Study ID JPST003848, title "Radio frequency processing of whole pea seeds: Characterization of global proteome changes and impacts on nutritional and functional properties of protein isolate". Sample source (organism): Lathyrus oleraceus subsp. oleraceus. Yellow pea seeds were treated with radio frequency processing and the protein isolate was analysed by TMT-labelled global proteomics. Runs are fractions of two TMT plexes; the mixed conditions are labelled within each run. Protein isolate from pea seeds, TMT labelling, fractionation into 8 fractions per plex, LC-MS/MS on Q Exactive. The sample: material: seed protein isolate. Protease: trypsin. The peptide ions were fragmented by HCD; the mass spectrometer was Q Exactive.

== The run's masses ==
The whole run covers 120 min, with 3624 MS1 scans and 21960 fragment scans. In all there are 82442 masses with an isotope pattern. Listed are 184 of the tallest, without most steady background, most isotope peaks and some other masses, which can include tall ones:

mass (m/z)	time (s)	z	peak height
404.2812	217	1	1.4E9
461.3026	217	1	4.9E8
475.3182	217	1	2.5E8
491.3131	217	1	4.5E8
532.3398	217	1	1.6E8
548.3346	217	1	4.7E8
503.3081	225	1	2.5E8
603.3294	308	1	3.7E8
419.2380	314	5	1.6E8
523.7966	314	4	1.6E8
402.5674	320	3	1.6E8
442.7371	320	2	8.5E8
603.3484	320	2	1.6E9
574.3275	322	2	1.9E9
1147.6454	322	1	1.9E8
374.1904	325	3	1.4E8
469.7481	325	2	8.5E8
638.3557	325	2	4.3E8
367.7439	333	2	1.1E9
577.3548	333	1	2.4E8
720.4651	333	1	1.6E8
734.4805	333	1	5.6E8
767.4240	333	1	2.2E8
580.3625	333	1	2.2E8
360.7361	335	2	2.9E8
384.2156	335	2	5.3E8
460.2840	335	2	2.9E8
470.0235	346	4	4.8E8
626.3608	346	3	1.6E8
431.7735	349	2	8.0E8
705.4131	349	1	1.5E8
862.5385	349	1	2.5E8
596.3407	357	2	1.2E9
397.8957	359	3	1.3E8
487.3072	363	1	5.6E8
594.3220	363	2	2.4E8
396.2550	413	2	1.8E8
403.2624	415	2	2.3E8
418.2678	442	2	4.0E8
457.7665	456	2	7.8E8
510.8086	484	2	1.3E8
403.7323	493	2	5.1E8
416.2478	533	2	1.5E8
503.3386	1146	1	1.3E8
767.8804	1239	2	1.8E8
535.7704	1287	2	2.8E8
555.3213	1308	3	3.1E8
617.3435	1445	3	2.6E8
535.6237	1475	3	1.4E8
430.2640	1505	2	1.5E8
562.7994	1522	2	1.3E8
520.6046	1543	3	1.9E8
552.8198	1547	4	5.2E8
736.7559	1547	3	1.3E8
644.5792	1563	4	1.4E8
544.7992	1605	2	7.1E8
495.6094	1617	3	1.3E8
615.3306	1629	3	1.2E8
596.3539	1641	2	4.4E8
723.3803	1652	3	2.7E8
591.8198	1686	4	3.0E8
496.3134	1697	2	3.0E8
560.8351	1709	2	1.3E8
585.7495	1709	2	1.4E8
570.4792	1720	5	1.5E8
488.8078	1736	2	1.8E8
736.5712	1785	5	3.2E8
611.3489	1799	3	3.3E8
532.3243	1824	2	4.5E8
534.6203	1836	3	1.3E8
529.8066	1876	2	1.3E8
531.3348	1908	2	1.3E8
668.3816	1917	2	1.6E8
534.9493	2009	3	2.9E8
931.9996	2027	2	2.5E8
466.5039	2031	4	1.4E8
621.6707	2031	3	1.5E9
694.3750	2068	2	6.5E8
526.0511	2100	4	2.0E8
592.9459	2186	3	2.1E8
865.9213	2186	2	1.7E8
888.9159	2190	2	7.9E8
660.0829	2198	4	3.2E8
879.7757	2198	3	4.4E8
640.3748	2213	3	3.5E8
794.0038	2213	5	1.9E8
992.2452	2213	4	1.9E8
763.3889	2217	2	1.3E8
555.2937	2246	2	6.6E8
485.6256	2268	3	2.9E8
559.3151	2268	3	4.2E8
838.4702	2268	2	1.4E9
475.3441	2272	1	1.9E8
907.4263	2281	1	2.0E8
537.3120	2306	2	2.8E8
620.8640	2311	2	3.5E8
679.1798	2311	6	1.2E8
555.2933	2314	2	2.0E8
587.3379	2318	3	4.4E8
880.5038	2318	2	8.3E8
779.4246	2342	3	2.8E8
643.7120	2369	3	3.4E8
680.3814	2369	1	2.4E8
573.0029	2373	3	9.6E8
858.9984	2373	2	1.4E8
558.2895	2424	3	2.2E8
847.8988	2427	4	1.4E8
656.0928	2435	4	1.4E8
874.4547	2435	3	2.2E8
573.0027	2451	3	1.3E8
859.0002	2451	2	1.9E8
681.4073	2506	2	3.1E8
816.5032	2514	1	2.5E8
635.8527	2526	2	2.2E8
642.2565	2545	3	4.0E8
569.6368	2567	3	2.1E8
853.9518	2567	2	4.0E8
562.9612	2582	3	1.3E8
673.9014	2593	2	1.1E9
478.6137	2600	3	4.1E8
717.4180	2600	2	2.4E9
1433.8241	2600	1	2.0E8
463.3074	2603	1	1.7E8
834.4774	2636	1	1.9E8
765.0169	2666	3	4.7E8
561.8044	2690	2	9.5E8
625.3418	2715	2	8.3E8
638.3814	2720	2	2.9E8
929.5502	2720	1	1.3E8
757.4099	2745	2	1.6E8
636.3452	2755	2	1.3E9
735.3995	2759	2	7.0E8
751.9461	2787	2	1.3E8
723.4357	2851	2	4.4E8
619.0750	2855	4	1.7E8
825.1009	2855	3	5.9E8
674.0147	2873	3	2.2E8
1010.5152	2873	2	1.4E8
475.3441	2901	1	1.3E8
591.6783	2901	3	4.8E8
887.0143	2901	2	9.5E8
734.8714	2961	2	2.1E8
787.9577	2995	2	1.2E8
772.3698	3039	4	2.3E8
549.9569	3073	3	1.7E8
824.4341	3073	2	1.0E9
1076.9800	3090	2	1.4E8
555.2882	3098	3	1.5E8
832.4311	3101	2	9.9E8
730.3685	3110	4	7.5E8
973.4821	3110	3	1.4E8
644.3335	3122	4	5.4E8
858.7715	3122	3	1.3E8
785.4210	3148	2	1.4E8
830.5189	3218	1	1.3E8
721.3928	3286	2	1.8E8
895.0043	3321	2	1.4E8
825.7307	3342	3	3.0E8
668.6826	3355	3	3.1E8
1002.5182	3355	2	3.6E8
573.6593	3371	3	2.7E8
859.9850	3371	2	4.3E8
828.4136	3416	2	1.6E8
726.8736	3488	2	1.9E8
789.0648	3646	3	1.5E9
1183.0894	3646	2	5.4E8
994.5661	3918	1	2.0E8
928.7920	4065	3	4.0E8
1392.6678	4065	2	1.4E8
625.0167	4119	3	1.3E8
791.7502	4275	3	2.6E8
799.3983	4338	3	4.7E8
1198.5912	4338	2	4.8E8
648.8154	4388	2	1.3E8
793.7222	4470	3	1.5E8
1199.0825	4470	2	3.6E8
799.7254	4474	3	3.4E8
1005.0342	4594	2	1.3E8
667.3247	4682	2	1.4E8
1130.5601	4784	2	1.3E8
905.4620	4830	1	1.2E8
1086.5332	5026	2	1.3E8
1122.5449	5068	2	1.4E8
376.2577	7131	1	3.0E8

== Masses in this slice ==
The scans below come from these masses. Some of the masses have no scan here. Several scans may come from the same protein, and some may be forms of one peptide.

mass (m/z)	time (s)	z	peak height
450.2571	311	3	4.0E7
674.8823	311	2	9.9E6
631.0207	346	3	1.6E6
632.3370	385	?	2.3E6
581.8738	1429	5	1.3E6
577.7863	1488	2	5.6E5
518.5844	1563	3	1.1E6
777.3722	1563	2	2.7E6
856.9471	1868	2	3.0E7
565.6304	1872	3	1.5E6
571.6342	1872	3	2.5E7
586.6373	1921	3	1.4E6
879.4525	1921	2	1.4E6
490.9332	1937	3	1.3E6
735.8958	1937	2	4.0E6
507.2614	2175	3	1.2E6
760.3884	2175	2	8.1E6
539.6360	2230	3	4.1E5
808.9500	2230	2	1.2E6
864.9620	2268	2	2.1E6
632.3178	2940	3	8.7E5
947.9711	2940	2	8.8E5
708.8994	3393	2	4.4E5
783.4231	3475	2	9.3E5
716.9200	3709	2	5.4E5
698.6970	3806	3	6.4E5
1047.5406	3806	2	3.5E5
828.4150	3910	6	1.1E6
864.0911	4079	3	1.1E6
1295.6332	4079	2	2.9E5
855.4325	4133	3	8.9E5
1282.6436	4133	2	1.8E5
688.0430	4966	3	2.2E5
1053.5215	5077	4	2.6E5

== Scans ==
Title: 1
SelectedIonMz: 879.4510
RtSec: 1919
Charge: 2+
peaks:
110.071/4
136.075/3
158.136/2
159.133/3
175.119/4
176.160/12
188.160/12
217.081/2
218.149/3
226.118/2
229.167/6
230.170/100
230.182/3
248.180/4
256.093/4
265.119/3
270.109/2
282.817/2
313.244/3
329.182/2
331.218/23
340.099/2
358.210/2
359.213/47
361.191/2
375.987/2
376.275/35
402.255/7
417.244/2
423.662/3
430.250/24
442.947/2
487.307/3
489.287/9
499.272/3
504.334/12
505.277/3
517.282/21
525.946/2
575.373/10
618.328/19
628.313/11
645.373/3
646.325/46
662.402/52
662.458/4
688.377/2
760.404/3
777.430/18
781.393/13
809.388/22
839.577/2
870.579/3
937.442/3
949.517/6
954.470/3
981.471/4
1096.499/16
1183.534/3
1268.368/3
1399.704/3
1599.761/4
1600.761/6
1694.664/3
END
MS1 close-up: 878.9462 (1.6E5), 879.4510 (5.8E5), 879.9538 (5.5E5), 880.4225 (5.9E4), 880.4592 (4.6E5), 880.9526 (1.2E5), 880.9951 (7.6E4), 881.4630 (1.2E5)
Matches:
1. (+229.16)-EASEYATDSAQK(+229.16): firm
From: Uncharacterized protein (KIW84_040763, A0A9D5AKI1)
Labelled peaks: y1 376.275 | y2 504.334 | y3 575.373 | y4 662.402 | y5 777.430 | y7 949.517 | b1 359.213 | b2 430.250 | b3 517.282 | b4 646.325 | b5 809.388 | b7 981.471 | b8 1096.499 | b9 1183.534 | y2-17 487.307 | y4-17 645.373 | y5-17 760.404 | b3-18 499.272 | b4-18 628.313 | a1 331.218 | a2 402.255 | a3 489.287 | a4 618.328 | a5 781.393 | int(SE) 217.081 | immonium Y 136.075 | whole tag 230.170

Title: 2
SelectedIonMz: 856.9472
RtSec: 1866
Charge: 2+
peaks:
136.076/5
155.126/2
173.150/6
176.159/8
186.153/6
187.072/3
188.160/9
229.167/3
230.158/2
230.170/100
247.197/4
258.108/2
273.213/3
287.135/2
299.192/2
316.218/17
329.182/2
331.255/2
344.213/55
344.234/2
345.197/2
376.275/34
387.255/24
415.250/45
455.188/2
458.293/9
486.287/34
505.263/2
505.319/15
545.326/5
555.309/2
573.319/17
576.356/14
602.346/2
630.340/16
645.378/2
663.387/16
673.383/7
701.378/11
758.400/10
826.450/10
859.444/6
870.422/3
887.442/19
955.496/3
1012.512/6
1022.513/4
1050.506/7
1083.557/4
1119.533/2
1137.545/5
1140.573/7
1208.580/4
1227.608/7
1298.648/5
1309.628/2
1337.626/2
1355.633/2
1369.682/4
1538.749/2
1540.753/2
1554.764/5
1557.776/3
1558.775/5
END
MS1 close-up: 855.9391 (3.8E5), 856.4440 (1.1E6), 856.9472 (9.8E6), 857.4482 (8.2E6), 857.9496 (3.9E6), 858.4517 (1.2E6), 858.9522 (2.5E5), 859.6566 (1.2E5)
Matches:
1. (+229.16)-NAASGAGEYSAEK(+229.16): firm
From: Uncharacterized protein (KIW84_040763, A0A9D5AKI1)
Labelled peaks: y1 376.275 | y2 505.319 | y3 576.356 | y4 663.387 | y5 826.450 | y6 955.496 | y7 1012.512 | y8 1083.557 | y9 1140.573 | y10 1227.608 | y11 1298.648 | y12 1369.682 | b1 344.213 | b2 415.250 | b3 486.287 | b4 573.319 | b5 630.340 | b6 701.378 | b7 758.400 | b8 887.442 | b9 1050.506 | b10 1137.545 | b11 1208.580 | b12 1337.626 | y4-18 645.378 | b4-18 555.309 | b8-17 870.422 | b10-18 1119.533 | a1 316.218 | a2 387.255 | a3 458.293 | a4 545.326 | a5 602.346 | a6 673.383 | a8 859.444 | a9 1022.513 | a12 1309.628 | int(GE) 187.072 | int(AGE) 258.108 | int(AASG) 287.135 | immonium Y 136.076 | whole tag 230.170

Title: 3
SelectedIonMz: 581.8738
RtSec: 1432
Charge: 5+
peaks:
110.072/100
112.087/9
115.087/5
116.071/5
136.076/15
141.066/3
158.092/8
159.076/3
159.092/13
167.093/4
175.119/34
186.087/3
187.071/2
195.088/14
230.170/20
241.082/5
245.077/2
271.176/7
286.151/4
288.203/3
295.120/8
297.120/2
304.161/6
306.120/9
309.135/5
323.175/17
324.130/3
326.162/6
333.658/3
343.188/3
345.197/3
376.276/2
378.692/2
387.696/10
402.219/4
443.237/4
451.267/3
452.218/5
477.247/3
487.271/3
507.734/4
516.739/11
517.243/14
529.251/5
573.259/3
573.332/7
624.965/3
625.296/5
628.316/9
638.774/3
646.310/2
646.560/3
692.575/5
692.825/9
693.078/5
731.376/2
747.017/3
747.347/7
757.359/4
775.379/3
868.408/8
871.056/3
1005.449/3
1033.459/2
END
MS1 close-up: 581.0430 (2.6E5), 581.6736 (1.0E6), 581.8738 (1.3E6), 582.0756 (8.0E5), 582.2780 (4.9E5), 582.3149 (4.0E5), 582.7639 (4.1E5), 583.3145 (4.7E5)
Matches: not identified

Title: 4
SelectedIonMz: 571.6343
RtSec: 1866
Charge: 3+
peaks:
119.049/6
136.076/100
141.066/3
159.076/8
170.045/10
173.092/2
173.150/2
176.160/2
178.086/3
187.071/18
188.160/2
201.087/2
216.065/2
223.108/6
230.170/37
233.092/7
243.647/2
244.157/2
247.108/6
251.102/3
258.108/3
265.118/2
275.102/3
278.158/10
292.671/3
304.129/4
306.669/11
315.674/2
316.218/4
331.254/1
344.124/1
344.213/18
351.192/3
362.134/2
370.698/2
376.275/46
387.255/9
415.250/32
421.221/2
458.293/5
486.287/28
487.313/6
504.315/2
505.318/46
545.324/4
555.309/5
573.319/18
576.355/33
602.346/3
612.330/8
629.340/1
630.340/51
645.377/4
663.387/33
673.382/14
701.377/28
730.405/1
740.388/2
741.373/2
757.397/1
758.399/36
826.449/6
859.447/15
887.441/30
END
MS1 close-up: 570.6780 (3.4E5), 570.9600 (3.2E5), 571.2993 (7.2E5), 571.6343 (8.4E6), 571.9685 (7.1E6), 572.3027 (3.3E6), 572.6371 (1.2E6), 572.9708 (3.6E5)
The same neutral mass as scan 2, in a different charge state and at about the same time. Recurring here: scan 2's b6, b7, b8, y1, y2, y3, y4 and y5.
Matches:
1. (+229.16)-NAASGAGEYSAEK(+229.16): firm
From: Uncharacterized protein (KIW84_040763, A0A9D5AKI1)
Labelled peaks: y1 376.275 | y2 505.318 | y3 576.355 | y4 663.387 | y5 826.449 | b1 344.213 | b2 415.250 | b3 486.287 | b4 573.319 | b5 630.340 | b6 701.377 | b7 758.399 | b8 887.441 | y2-18^2 244.157 | y4-18 645.377 | b4-18 555.309 | b5-18 612.330 | b7-18 740.388 | b7-17 741.373 | a1 316.218 | a2 387.255 | a3 458.293 | a4 545.324 | a5 602.346 | a6 673.382 | a7 730.405 | a8 859.447 | int(AS-18) 141.066 | int(AS) 159.076 | int(AE-28) 173.092 | int(GE) 187.071 | int(AE) 201.087 | int(YS-28) 223.108 | int(YS-18) 233.092 | int(YS) 251.102 | int(AGE) 258.108 | immonium Y 136.076 | whole tag 230.170

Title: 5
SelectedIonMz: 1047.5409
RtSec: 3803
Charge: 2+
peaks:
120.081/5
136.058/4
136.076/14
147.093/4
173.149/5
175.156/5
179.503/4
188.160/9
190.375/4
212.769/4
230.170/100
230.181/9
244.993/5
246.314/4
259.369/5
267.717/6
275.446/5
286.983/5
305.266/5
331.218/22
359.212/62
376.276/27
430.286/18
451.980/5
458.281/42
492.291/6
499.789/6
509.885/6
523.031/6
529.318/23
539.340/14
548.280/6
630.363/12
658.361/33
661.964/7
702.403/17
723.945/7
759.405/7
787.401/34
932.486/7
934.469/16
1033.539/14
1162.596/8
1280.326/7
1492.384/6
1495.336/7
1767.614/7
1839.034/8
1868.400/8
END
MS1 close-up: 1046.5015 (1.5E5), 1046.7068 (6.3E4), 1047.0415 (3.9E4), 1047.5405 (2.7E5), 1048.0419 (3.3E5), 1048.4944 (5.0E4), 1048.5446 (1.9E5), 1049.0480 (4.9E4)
Matches:
1. (+229.16)-EVAEEFVETEYYK(+229.16): firm
From: Maternal effect embryo arrest 59 (KIW84_054602, A0A9D5AIK6)
Labelled peaks: y1 376.276 | y2 539.340 | y3 702.403 | y5 932.486 | b1 359.212 | b2 458.281 | b3 529.318 | b4 658.361 | b5 787.401 | b6 934.469 | b7 1033.539 | a1 331.218 | a2 430.286 | a4 630.363 | a5 759.405 | immonium F 120.081 | immonium Y 136.076 | whole tag 230.170

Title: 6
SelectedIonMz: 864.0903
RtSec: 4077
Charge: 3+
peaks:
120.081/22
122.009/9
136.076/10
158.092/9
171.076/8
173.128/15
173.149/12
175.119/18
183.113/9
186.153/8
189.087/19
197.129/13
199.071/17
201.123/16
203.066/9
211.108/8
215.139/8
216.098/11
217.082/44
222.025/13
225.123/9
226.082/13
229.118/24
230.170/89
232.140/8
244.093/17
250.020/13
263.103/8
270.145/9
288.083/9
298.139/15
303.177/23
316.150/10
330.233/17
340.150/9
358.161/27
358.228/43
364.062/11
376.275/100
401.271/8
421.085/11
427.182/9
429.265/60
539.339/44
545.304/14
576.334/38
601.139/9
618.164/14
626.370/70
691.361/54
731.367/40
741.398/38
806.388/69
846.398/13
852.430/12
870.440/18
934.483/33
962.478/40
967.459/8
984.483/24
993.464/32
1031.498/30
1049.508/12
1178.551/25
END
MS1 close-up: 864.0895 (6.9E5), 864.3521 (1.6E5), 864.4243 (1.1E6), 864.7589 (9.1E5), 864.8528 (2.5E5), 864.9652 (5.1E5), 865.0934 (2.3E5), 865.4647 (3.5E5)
Matches:
1. (+229.16)-QAFDDGVSELDSLNEDSYK(+229.16): firm
From: 14-3-3 protein 9 (KIW84_056672, A0A9D4X3V0)
Labelled peaks: y1 376.275 | y2 539.339 | y3 626.370 | y4 741.398 | y5 870.440 | y6 984.483 | b1 358.228 | b2 429.265 | b3 576.334 | b4 691.361 | b5 806.388 | b7 962.478 | b8 1049.508 | b9 1178.551 | y5-18 852.430 | y6-17 967.459 | b8-18 1031.498 | a1 330.233 | a2 401.271 | a7 934.483 | int(SL-28) 173.128 | int(SL-18) 183.113 | int(SE-28) 189.087 | int(SE-18) 199.071 | int(SL) 201.123 | int(DS) 203.066 | int(NE-28) 216.098 | int(SE) 217.082 | int(NE-18) 226.082 | int(LD) 229.118 | int(NE) 244.093 | int(FD) 263.103 | int(DDG) 288.083 | int(VSE-18) 298.139 | int(VSE) 316.150 | int(ELD-18) 340.150 | int(ELD) 358.161 | immonium F 120.081 | immonium Y 136.076 | whole tag 230.170

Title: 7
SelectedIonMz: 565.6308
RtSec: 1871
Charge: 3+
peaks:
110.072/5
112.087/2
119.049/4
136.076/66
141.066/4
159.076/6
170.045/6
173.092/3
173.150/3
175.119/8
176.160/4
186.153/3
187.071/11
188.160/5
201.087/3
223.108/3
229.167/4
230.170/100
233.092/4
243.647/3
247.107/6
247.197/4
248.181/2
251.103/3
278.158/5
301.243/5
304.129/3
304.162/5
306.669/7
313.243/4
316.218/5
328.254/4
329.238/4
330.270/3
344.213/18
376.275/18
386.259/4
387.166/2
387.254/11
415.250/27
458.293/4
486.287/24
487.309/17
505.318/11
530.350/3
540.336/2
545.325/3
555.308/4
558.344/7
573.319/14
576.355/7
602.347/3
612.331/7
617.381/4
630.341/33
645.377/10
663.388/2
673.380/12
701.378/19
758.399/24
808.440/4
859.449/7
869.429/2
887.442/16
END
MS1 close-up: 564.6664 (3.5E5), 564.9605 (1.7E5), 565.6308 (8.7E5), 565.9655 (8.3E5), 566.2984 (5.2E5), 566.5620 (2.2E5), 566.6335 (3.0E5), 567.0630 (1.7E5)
Matches: none found

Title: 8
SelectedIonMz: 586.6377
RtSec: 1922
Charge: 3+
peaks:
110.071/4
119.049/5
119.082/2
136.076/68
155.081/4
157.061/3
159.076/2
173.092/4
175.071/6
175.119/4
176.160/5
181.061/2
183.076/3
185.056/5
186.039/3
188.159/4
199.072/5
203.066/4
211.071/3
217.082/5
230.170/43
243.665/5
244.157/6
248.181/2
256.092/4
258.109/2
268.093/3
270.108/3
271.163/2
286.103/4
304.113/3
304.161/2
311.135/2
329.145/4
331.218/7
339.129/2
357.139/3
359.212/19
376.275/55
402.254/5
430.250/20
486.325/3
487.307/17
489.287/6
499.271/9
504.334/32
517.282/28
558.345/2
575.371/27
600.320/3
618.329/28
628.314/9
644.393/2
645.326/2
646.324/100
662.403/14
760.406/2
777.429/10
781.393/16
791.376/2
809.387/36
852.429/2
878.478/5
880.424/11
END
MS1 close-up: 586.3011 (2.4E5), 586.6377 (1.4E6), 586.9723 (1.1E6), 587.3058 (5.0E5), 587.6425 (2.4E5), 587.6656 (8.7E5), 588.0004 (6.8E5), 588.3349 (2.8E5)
The same neutral mass as scan 1, at another charge and at about the same time. Shared peaks include that scan's b3, b4, b5, y1, y2, y3, y4 and y5.
Matches:
1. (+229.16)-EASEYATDSAQK(+229.16): firm
From: Uncharacterized protein (KIW84_040763, A0A9D5AKI1)
Labelled peaks: y1 376.275 | y2 504.334 | y3 575.371 | y4 662.403 | y5 777.429 | y6 878.478 | b1 359.212 | b2 430.250 | b3 517.282 | b4 646.324 | b5 809.387 | b6 880.424 | y2-18 486.325 | y2-17 487.307 | y2-17^2 244.157 | y3-17 558.345 | y4-18 644.393 | y5-17 760.406 | b3-18 499.271 | b4-18 628.314 | b5-18 791.376 | a1 331.218 | a2 402.254 | a3 489.287 | a4 618.329 | a5 781.393 | a6 852.429 | int(AT-18) 155.081 | int(AS) 159.076 | int(AT) 173.092 | int(DS-28) 175.071 | int(DS-18) 185.056 | int(SE-18) 199.072 | int(DS) 203.066 | int(SE) 217.082 | int(TDS-18) 286.103 | int(TDS) 304.113 | immonium Y 136.076 | whole tag 230.170

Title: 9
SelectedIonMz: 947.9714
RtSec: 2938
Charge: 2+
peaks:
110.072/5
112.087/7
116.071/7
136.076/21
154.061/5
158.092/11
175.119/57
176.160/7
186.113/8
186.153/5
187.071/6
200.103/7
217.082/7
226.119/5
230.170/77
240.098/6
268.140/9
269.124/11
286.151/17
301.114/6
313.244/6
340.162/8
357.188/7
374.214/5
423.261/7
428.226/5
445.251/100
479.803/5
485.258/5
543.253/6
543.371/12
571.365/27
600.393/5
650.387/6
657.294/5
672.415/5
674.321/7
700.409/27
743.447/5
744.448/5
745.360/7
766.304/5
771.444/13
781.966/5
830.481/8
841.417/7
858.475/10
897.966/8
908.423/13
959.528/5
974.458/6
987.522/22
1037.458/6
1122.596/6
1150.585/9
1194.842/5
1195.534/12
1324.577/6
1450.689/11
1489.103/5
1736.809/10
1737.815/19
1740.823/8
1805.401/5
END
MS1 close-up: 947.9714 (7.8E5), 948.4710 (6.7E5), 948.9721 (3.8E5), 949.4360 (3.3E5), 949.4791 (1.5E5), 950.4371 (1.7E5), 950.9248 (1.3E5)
Matches:
1. (+229.16)-IK(+100.02)EASEYANDAAQR: good
From: Uncharacterized protein (KIW84_040763, A0A9D5AKI1)
Labelled peaks: y1 175.119 | y3 374.214 | y4 445.251 | y6 674.321 | y7 745.360 | y8 908.423 | y9 1037.458 | y11 1195.534 | y12 1324.577 | b2 571.365 | b3 700.409 | b4 771.444 | b5 858.475 | b6 987.522 | b7 1150.585 | b10 1450.689 | y1-17 158.092 | y2-17 286.151 | y3-17 357.188 | y4-17 428.226 | y5-17 543.253 | y6-17 657.294 | a2 543.371 | a3 672.415 | a4 743.447 | a5 830.481 | a6 959.528 | int(DA) 187.071 | int(AQ) 200.103 | int(SE) 217.082 | int(AND) 301.114 | immonium R-17 112.087 | immonium Y 136.076 | whole tag 230.170

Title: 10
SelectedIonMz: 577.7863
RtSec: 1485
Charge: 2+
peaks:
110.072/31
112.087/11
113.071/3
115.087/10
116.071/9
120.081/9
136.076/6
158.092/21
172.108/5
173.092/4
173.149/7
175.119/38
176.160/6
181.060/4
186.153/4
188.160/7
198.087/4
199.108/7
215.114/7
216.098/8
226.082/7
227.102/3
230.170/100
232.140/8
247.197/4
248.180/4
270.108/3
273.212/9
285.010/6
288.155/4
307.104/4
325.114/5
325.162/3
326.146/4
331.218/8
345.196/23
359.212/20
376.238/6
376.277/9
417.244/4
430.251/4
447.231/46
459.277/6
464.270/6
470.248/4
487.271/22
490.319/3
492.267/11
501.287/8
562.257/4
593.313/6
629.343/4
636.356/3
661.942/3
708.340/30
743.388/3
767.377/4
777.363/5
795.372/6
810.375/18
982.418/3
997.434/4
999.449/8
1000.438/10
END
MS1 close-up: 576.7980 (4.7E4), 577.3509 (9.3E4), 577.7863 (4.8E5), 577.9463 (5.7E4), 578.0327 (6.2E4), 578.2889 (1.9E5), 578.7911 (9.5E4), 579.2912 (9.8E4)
Matches:
1. (+229.16)-DFTDSQGR: firm
From: Imidazole glycerol phosphate synthase hisHF (KIW84_054929, A0A9D4WXC4)
Labelled peaks: y1 175.119 | y2 232.140 | y4 447.231 | y5 562.257 | y7 810.375 | b1 345.196 | b2 492.267 | b3 593.313 | b4 708.340 | b5 795.372 | y1-17 158.092 | y2-17 215.114 | b5-18 777.363 | a2 464.270 | a5 767.377 | immonium R-17 112.087 | immonium F 120.081 | whole tag 230.170

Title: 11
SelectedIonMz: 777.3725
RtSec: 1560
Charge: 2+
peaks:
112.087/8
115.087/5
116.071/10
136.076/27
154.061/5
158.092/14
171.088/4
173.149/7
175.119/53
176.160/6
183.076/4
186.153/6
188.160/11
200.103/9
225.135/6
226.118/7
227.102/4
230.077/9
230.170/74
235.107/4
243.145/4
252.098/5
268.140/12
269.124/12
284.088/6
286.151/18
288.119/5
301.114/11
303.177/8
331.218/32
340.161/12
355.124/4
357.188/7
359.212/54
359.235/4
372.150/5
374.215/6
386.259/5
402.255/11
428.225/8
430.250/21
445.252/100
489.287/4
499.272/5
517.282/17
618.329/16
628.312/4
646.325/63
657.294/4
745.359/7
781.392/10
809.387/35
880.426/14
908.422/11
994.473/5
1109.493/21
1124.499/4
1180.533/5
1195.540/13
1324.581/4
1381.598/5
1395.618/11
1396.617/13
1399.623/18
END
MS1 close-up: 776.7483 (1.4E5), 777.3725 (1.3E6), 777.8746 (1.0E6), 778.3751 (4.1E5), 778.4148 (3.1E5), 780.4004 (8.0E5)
Compared with scan 9, this peptide measures about 341.20 Da lighter. Shared peaks include scan 9's y1, y3, y4, y7, y8 and y11. Shifted by that mass: scan 9's b3 to 359.212 (b1 here), b4 to 430.250 (b2 here), b5 to 517.282 (b3 here), b6 to 646.325 (b4 here), b7 to 809.387 (b5 here).
Matches:
1. (+229.16)-EASEYANDAAQR: firm
From: Uncharacterized protein (KIW84_040763, A0A9D5AKI1)
Labelled peaks: y1 175.119 | y2 303.177 | y3 374.215 | y4 445.252 | y7 745.359 | y8 908.422 | y10 1124.499 | y11 1195.540 | b1 359.212 | b2 430.250 | b3 517.282 | b4 646.325 | b5 809.387 | b6 880.426 | b7 994.473 | b8 1109.493 | b9 1180.533 | y1-17 158.092 | y2-17 286.151 | y3-17 357.188 | y4-17 428.225 | y6-17 657.294 | b3-18 499.272 | b4-18 628.312 | a1 331.218 | a2 402.255 | a3 489.287 | a4 618.329 | a5 781.392 | int(AQ) 200.103 | int(ND) 230.077 | int(YA) 235.107 | int(ASE) 288.119 | int(AND) 301.114 | int(ANDA) 372.150 | immonium R-17 112.087 | immonium Y 136.076 | whole tag 230.170

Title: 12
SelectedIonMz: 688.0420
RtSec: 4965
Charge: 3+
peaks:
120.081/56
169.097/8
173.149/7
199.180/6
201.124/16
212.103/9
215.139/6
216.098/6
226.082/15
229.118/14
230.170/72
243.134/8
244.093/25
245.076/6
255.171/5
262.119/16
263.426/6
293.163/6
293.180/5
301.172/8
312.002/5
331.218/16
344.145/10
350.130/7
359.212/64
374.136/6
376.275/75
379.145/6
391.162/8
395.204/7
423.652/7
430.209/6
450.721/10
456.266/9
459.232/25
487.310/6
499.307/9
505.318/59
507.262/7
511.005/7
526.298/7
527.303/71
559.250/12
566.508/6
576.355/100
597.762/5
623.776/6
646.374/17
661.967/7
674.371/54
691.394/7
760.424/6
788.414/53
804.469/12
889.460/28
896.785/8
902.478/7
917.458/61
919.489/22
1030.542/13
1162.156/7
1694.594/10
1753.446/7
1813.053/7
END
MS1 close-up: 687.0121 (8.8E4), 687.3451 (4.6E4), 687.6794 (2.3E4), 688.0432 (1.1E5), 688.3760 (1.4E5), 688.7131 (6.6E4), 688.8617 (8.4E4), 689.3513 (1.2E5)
Matches:
1. (+229.16)-EPAFNELLDDIAEK(+229.16): firm
From: Golgi to ER traffic protein 4 homolog (KIW84_065028, A0A9D4WFL9)
Labelled peaks: y1 376.275 | y2 505.318 | y3 576.355 | y5 804.469 | y6 919.489 | b1 359.212 | b2 456.266 | b3 527.303 | b4 674.371 | b5 788.414 | b6 917.458 | b7 1030.542 | y2-18 487.310 | a1 331.218 | a3 499.307 | a4 646.374 | a5 760.424 | a6 889.460 | int(PA) 169.097 | int(LD-28) 201.124 | int(EL-28) 215.139 | int(NE-28) 216.098 | int(NE-18) 226.082 | int(LD) 229.118 | int(EL) 243.134 | int(NE) 244.093 | int(FN) 262.119 | int(LDD) 344.145 | int(FNE) 391.162 | int(PAFN) 430.209 | int(PAFNE) 559.250 | immonium F 120.081 | whole tag 230.170

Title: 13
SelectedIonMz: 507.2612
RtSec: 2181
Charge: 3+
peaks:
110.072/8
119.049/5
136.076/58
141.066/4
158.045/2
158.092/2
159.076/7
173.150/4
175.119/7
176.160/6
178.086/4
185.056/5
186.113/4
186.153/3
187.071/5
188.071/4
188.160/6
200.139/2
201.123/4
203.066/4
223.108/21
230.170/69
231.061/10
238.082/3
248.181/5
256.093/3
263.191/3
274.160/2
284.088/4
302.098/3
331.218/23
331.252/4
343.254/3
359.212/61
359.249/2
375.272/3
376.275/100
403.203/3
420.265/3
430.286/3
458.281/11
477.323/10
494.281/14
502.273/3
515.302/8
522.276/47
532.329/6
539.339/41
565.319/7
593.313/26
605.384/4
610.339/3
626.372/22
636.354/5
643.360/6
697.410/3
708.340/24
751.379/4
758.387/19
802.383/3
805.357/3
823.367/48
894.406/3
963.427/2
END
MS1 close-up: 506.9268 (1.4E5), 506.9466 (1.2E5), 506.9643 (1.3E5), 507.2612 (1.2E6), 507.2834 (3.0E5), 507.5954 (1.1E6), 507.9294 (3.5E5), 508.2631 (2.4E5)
Matches:
1. (+229.16)-EYAN(+0.98)DASYK(+229.16): firm
From: Uncharacterized protein (KIW84_040763, A0A9D5AKI1)
Labelled peaks: y1 376.275 | y2 539.339 | y3 626.372 | y4 697.410 | b1 359.212 | b2 522.276 | b3 593.313 | b4 708.340 | b5 823.367 | b6 894.406 | y1-17 359.249 | b5-18 805.357 | b7-18 963.427 | a1 331.218 | a2 494.281 | a3 565.319 | int(AS-18) 141.066 | int(AS) 159.076 | int(AN(+0.98)) 187.071 | int(N(+0.98)D-28) 203.066 | int(N(+0.98)D) 231.061 | int(AN(+0.98)D) 302.098 | immonium Y 136.076 | whole tag 230.170

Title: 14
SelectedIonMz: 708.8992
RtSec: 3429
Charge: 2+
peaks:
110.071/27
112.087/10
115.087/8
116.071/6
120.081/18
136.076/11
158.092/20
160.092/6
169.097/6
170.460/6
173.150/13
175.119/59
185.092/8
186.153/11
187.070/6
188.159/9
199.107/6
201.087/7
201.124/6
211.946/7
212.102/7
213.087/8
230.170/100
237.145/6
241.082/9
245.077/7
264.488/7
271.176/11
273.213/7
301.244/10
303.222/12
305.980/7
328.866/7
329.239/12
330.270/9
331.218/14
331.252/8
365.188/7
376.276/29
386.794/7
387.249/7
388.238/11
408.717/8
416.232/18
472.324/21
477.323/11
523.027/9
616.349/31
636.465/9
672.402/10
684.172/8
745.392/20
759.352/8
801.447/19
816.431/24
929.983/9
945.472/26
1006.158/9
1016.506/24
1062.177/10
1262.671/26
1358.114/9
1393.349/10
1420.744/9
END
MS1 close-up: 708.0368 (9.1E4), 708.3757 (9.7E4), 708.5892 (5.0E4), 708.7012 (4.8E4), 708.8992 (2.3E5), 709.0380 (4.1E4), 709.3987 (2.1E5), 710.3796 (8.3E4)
Matches:
1. (+229.16)-TGIDEAEALIR: firm
From: Vesicle transport v-SNARE 13 (KIW84_011810, A0A9D5BG18)
Labelled peaks: y1 175.119 | y4 472.324 | y6 672.402 | y7 801.447 | b1 331.218 | b2 388.238 | b4 616.349 | b5 745.392 | b6 816.431 | b7 945.472 | b8 1016.506 | y1-17 158.092 | y2-17 271.176 | a1 303.222 | immonium R-17 112.087 | whole tag 230.170

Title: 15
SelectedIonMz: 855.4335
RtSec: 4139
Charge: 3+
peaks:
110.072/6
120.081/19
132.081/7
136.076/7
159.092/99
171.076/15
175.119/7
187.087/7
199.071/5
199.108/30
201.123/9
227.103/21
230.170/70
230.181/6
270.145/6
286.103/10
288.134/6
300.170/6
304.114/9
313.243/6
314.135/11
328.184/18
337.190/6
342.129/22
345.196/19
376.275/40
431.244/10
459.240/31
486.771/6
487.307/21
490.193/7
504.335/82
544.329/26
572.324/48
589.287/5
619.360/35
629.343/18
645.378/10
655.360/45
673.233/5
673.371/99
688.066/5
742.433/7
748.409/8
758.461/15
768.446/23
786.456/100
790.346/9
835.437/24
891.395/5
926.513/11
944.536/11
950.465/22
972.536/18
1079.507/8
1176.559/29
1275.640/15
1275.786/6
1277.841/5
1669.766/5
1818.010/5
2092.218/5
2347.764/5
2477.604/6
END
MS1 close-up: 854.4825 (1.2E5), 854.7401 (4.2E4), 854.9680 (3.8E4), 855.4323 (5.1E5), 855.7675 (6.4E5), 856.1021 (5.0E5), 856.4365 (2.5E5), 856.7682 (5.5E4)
Matches:
1. (+229.16)-DNLTLWTSDIPEDSEDQK(+229.16): firm
From: 14-3-3 protein 9 (KIW84_056672, A0A9D4X3V0)
Labelled peaks: y1 376.275 | y2 504.335 | y3 619.360 | y4 748.409 | y5 835.437 | y6 950.465 | y7 1079.507 | y8 1176.559 | b1 345.196 | b2 459.240 | b3 572.324 | b4 673.371 | b5 786.456 | b6 972.536 | b9 1275.640 | y2-17 487.307 | b4-18 655.360 | b5-18 768.446 | a2 431.244 | a3 544.329 | a4 645.378 | a5 758.461 | a6 944.536 | int(PE-28) 199.108 | int(PE) 227.103 | int(TSD-18) 286.103 | int(WT) 288.134 | int(LW) 300.170 | int(TSD) 304.114 | int(PED) 342.129 | int(WTSD) 490.193 | int(PEDSED) 673.233 | immonium W 159.092 | whole tag 230.170

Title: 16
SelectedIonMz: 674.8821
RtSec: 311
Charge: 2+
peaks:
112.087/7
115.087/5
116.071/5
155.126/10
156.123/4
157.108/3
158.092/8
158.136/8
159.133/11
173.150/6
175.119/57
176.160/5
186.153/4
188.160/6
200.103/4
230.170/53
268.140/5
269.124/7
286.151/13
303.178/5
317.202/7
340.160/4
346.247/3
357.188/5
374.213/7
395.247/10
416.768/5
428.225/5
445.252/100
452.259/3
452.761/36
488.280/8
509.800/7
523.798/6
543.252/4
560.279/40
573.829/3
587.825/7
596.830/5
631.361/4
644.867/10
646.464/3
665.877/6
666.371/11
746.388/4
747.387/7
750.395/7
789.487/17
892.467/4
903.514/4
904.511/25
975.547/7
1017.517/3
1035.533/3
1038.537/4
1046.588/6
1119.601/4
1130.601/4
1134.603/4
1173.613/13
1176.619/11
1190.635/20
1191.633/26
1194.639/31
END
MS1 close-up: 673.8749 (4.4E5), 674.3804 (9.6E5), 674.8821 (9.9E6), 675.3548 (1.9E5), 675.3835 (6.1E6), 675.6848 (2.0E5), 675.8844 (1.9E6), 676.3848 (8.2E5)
Matches:
1. (+229.16)-SK(+229.16)DDAAQR: firm
From: Uncharacterized protein (KIW84_040763, A0A9D5AKI1)
Labelled peaks: y1 175.119 | y2 303.178 | y3 374.213 | y4 445.252 | y5 560.279 | b1 317.202 | b3 789.487 | b4 904.511 | b4^2 452.761 | b5 975.547 | b5^2 488.280 | b6 1046.588 | b6^2 523.798 | b7^2 587.825 | y1-18 157.108 | y1-17 158.092 | y2-17 286.151 | y3-17 357.188 | y4-17 428.225 | y5-17 543.252 | a2 646.464 | parent-18^2 665.877 | parent-17^2 666.371 | int(AQ) 200.103 | immonium R-17 112.087 | whole tag 230.170

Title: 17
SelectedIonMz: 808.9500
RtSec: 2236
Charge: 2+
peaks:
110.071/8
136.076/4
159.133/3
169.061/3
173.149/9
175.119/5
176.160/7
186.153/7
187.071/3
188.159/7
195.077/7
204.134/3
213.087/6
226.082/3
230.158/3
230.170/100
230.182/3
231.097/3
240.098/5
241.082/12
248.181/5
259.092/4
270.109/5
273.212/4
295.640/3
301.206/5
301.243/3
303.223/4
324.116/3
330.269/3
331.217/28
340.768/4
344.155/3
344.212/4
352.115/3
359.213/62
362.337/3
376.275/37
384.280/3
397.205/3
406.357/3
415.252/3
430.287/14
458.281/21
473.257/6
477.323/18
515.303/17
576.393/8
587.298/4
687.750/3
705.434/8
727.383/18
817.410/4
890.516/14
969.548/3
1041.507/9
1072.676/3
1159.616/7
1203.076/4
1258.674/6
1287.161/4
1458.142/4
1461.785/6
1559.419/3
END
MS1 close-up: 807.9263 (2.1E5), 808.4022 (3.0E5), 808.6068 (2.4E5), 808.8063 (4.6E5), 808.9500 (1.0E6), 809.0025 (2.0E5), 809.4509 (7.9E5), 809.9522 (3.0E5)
Matches:
1. (+229.16)-EVGPDGQEVTK(+229.16): firm
From: S1 motif domain-containing protein (KIW84_053805, A0A9D4WTX1)
Labelled peaks: y1 376.275 | y2 477.323 | y3 576.393 | y4 705.434 | y6 890.516 | y9 1159.616 | y10 1258.674 | b1 359.213 | b2 458.281 | b3 515.303 | b5 727.383 | b8 1041.507 | a1 331.217 | a2 430.287 | int(PD) 213.087 | int(GPD) 270.109 | whole tag 230.170

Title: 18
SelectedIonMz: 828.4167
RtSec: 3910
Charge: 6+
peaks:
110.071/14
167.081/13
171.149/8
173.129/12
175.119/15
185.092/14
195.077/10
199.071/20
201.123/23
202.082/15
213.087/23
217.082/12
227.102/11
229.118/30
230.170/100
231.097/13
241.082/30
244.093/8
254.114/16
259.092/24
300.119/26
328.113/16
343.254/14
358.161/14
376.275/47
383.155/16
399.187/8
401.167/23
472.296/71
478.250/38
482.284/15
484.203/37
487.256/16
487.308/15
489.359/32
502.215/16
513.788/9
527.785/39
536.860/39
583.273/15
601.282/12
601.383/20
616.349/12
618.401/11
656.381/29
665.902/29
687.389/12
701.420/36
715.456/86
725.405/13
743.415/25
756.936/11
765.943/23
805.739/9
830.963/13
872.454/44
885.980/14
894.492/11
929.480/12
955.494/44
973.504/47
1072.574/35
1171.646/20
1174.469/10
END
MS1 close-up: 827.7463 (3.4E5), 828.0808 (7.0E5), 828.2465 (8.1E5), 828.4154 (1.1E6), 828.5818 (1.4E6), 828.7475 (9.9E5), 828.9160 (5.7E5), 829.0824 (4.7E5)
Matches:
1. (+229.16)-LEPSSETVVEESNLEPSSETVVEESSGDQEEAEEK(+229.16)PEIK(+229.16) via the M+2 peak: good
From: Cytochrome c oxidase subunit 6b-1 (KIW84_022221, A0A9D4YBY6)
Labelled peaks: y1 376.275 | y2 489.359 | y3 618.401 | y4 715.456 | y5^2 536.860 | y6^2 601.383 | y7^2 665.902 | y8^2 701.420 | y9^2 765.943 | y11^2 894.492 | b1 343.254 | b2 472.296 | b4 656.381 | b5 743.415 | b6 872.454 | b7 973.504 | b8 1072.574 | b9 1171.646 | y9-18^2 756.936 | y11-17^2 885.980 | b5-18 725.405 | b7-18 955.494 | int(PS-18) 167.081 | int(TV-28) 173.129 | int(PS) 185.092 | int(SE-18) 199.071 | int(TV) 201.123 | int(SN) 202.082 | int(ET-18) 213.087 | int(SE) 217.082 | int(EP) 227.102 | int(VE) 229.118 | int(ET) 231.097 | int(EE-18) 241.082 | int(DQ) 244.093 | int(EE) 259.092 | int(VEE) 358.161 | int(EPSS) 401.167 | int(EK(+229.16)) 487.308 | int(PSSET) 502.215 | int(PSSETV) 601.282 | int(EEK(+229.16)) 616.349 | int(AEEK(+229.16)) 687.389 | whole tag 230.170

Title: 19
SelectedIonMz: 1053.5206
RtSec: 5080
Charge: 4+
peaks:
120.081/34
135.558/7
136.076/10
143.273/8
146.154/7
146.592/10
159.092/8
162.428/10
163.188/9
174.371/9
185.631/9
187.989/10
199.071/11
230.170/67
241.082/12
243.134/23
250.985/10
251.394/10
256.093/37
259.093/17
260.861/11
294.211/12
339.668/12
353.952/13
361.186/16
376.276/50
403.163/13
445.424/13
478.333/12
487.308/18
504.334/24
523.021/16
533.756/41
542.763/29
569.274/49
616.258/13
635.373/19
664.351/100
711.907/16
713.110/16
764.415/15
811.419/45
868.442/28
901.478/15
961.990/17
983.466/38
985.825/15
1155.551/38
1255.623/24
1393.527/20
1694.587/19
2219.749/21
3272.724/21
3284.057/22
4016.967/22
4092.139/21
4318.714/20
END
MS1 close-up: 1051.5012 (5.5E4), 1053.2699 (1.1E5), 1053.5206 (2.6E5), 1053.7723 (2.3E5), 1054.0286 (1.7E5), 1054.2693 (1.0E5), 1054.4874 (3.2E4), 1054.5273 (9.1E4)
Matches: unknown

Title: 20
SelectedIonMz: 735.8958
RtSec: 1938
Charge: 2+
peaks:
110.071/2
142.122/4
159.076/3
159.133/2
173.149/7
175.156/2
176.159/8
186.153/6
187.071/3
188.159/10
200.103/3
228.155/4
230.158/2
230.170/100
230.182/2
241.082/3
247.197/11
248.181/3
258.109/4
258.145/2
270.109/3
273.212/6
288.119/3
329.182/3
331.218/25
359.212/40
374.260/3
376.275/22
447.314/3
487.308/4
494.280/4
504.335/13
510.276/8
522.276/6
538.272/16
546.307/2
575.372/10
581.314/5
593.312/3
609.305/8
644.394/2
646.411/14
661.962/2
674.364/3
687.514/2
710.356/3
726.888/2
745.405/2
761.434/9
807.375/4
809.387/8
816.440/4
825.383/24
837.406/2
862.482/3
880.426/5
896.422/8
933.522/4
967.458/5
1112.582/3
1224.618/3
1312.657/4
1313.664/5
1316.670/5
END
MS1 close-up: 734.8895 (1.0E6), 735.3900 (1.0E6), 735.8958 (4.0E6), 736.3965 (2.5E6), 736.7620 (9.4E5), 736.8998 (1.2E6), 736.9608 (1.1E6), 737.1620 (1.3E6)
Against scan 1, the neutral mass is about 287.11 Da lighter. Shared peaks include scan 1's b1, y1, y2 and y3. Moved by the same mass: scan 1's b5 to 522.276 (b2 here), b8 to 809.387 (b5 here), b9 to 896.422 (b6 here).
Matches:
1. (+229.16)-EYATDSAQK(+229.16): firm
From: Uncharacterized protein (KIW84_040763, A0A9D5AKI1)
Labelled peaks: y1 376.275 | y2 504.335 | y3 575.372 | y8 1112.582 | b1 359.212 | b2 522.276 | b3 593.312 | b5 809.387 | b6 896.422 | b7 967.458 | y2-17 487.308 | y4-18 644.394 | a1 331.218 | a2 494.280 | parent-18^2 726.888 | int(ATD-18) 270.109 | int(ATD) 288.119 | whole tag 230.170

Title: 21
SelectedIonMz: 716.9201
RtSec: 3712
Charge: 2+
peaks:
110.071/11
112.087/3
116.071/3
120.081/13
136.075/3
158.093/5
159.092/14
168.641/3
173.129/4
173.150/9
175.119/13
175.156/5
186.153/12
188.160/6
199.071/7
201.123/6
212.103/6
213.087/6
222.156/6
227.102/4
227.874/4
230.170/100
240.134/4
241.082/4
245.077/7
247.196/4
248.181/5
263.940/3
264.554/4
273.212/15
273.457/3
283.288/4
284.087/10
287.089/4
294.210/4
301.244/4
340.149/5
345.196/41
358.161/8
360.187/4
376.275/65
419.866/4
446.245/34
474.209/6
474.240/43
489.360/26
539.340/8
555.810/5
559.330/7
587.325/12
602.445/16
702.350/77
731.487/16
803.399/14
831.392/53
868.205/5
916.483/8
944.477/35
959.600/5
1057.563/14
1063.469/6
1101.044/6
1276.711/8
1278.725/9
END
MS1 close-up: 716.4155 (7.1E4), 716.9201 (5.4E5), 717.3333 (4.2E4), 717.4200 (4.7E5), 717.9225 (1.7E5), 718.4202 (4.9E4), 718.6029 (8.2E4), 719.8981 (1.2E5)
Matches:
1. (+229.16)-DELDELIK(+229.16): tentative
2. (+229.16)-DEIDEIIK(+229.16): tentative
These differ only by I and L, which have the same mass.
From: NAC domain-containing protein (KIW84_065109, A0A9D4WDL1)
Labelled peaks for the leading candidate: y1 376.275 | y2 489.360 | y3 602.445 | y4 731.487 | y6 959.600 | b1 345.196 | b2 474.240 | b3 587.325 | b4 702.350 | b5 831.392 | b6 944.477 | b7 1057.563 | a2 446.245 | a3 559.330 | a5 803.399 | a6 916.483 | int(DE) 245.077 | int(ELD-18) 340.149 | int(ELD) 358.161 | whole tag 230.170

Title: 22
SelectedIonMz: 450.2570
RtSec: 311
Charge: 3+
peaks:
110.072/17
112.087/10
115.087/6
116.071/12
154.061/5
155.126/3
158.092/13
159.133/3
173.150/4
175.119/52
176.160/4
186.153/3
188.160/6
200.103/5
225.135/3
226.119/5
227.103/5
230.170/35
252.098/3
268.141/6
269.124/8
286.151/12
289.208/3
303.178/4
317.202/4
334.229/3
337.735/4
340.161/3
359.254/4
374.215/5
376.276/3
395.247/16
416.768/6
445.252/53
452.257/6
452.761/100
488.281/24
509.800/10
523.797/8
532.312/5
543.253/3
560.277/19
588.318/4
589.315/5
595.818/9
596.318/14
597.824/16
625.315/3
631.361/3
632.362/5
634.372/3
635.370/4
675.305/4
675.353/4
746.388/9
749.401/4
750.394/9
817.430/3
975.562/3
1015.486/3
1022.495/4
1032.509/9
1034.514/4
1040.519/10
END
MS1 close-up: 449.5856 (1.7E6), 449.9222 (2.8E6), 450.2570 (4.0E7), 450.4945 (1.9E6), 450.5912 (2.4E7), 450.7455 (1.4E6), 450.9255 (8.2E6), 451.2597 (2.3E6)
Same neutral mass as scan 16, at another charge and at about the same time. Shared peaks include scan 16's b4^2, b5^2, b6^2, y1, y2, y3, y4 and y5.
Matches:
1. (+229.16)-SK(+229.16)DDAAQR: firm
From: Uncharacterized protein (KIW84_040763, A0A9D5AKI1)
Labelled peaks: y1 175.119 | y2 303.178 | y3 374.215 | y4 445.252 | y5 560.277 | y6 675.305 | b1 317.202 | b2^2 337.735 | b3^2 395.247 | b4^2 452.761 | b5^2 488.281 | b6^2 523.797 | y1-17 158.092 | y2-17 286.151 | y5-17 543.253 | a1 289.208 | int(AQ) 200.103 | int(K(+229.16)DD) 588.318 | immonium R-17 112.087 | whole tag 230.170

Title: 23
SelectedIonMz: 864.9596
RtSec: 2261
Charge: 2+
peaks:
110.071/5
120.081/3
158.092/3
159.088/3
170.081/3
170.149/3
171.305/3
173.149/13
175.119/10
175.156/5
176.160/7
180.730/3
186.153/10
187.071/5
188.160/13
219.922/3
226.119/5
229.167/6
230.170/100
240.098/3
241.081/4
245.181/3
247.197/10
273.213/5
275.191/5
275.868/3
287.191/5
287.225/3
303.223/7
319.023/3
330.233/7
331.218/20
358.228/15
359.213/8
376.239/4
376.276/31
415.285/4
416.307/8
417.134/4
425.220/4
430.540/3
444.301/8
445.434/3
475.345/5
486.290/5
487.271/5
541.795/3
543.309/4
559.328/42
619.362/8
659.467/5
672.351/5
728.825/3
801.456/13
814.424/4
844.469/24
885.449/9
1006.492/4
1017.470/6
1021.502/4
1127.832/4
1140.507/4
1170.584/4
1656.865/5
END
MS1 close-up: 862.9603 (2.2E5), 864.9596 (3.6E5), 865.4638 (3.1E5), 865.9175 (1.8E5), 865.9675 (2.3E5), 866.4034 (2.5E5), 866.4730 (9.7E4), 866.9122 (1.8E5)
Matches:
1. (+229.16)-TLDPNDPQNEK(+229.16): tentative
From: Synaptotagmin-2 (KIW84_073919, A0A9D4VSB3), if the peptide is right
Labelled peaks: y1 376.276 | y3 619.362 | y5 844.469 | y8 1170.584 | b1 331.218 | b2 444.301 | b3 559.328 | b6 885.449 | a1 303.223 | a2 416.307 | whole tag 230.170

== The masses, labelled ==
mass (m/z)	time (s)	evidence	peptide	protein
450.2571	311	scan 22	(+229.16)-SK(+229.16)DDAAQR	Uncharacterized protein (A0A9D5AKI1)
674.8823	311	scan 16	(+229.16)-SK(+229.16)DDAAQR	Uncharacterized protein (A0A9D5AKI1)
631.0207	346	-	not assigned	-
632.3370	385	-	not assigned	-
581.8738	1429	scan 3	not assigned	-
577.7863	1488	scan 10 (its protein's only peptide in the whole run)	(+229.16)-DFTDSQGR	Imidazole glycerol phosphate synthase hisHF (A0A9D4WXC4) (rests on one peptide)
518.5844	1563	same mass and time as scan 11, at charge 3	(+229.16)-EASEYANDAAQR	Uncharacterized protein (A0A9D5AKI1)
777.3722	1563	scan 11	(+229.16)-EASEYANDAAQR	Uncharacterized protein (A0A9D5AKI1)
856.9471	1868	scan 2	(+229.16)-NAASGAGEYSAEK(+229.16)	Uncharacterized protein (A0A9D5AKI1)
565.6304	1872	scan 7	not assigned	-
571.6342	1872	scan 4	(+229.16)-NAASGAGEYSAEK(+229.16)	Uncharacterized protein (A0A9D5AKI1)
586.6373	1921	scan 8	(+229.16)-EASEYATDSAQK(+229.16)	Uncharacterized protein (A0A9D5AKI1)
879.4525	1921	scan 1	(+229.16)-EASEYATDSAQK(+229.16)	Uncharacterized protein (A0A9D5AKI1)
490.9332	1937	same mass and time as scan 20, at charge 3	(+229.16)-EYATDSAQK(+229.16)	Uncharacterized protein (A0A9D5AKI1)
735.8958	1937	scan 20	(+229.16)-EYATDSAQK(+229.16)	Uncharacterized protein (A0A9D5AKI1)
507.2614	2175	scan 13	(+229.16)-EYAN(+0.98)DASYK(+229.16)	Uncharacterized protein (A0A9D5AKI1)
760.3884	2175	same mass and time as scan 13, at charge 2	(+229.16)-EYAN(+0.98)DASYK(+229.16)	Uncharacterized protein (A0A9D5AKI1)
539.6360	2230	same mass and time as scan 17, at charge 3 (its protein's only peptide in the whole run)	(+229.16)-EVGPDGQEVTK(+229.16)	S1 motif domain-containing protein (A0A9D4WTX1) (rests on one peptide)
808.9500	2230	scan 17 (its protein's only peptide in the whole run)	(+229.16)-EVGPDGQEVTK(+229.16)	S1 motif domain-containing protein (A0A9D4WTX1) (rests on one peptide)
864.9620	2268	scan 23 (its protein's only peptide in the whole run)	(+229.16)-TLDPNDPQNEK(+229.16) (uncertain)	Synaptotagmin-2 (A0A9D4VSB3), if the peptide is right (rests on one peptide)
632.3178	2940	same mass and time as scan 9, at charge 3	(+229.16)-IK(+100.02)EASEYANDAAQR	Uncharacterized protein (A0A9D5AKI1)
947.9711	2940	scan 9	(+229.16)-IK(+100.02)EASEYANDAAQR	Uncharacterized protein (A0A9D5AKI1)
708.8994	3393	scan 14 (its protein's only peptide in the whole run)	(+229.16)-TGIDEAEALIR	Vesicle transport v-SNARE 13 (A0A9D5BG18) (rests on one peptide)
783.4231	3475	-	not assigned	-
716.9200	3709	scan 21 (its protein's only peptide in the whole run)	(+229.16)-DELDELIK(+229.16) (I or L uncertain)	NAC domain-containing protein (A0A9D4WDL1) (rests on one peptide)
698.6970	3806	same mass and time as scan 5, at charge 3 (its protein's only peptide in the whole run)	(+229.16)-EVAEEFVETEYYK(+229.16)	Maternal effect embryo arrest 59 (A0A9D5AIK6) (rests on one peptide)
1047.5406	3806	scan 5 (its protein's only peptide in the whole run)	(+229.16)-EVAEEFVETEYYK(+229.16)	Maternal effect embryo arrest 59 (A0A9D5AIK6) (rests on one peptide)
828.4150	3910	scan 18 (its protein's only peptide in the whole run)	(+229.16)-LEPSSETVVEESNLEPSSETVVEESSGDQEEAEEK(+229.16)PEIK(+229.16) via the M+2 peak	Cytochrome c oxidase subunit 6b-1 (A0A9D4YBY6) (rests on one peptide)
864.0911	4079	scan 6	(+229.16)-QAFDDGVSELDSLNEDSYK(+229.16)	14-3-3 protein 9 (A0A9D4X3V0)
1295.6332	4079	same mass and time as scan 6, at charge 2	(+229.16)-QAFDDGVSELDSLNEDSYK(+229.16)	14-3-3 protein 9 (A0A9D4X3V0)
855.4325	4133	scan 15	(+229.16)-DNLTLWTSDIPEDSEDQK(+229.16)	14-3-3 protein 9 (A0A9D4X3V0)
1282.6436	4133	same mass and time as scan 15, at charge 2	(+229.16)-DNLTLWTSDIPEDSEDQK(+229.16)	14-3-3 protein 9 (A0A9D4X3V0)
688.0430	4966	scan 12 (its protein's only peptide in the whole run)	(+229.16)-EPAFNELLDDIAEK(+229.16)	Golgi to ER traffic protein 4 homolog (A0A9D4WFL9) (rests on one peptide)
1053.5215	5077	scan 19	not assigned	-

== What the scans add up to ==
- Scans 1, 2, 4, 8, 9, 11, 13, 16, 20 and 22: 7 peptides of Uncharacterized protein (KIW84_040763, A0A9D5AKI1). These scans cover residues 383-413 and 416-440 of its 460 residues.
- Scans 6 and 15: 2 peptides of 14-3-3 protein 9 (KIW84_056672, A0A9D4X3V0). These scans cover residues 201-219 and 230-247 of its 263 residues.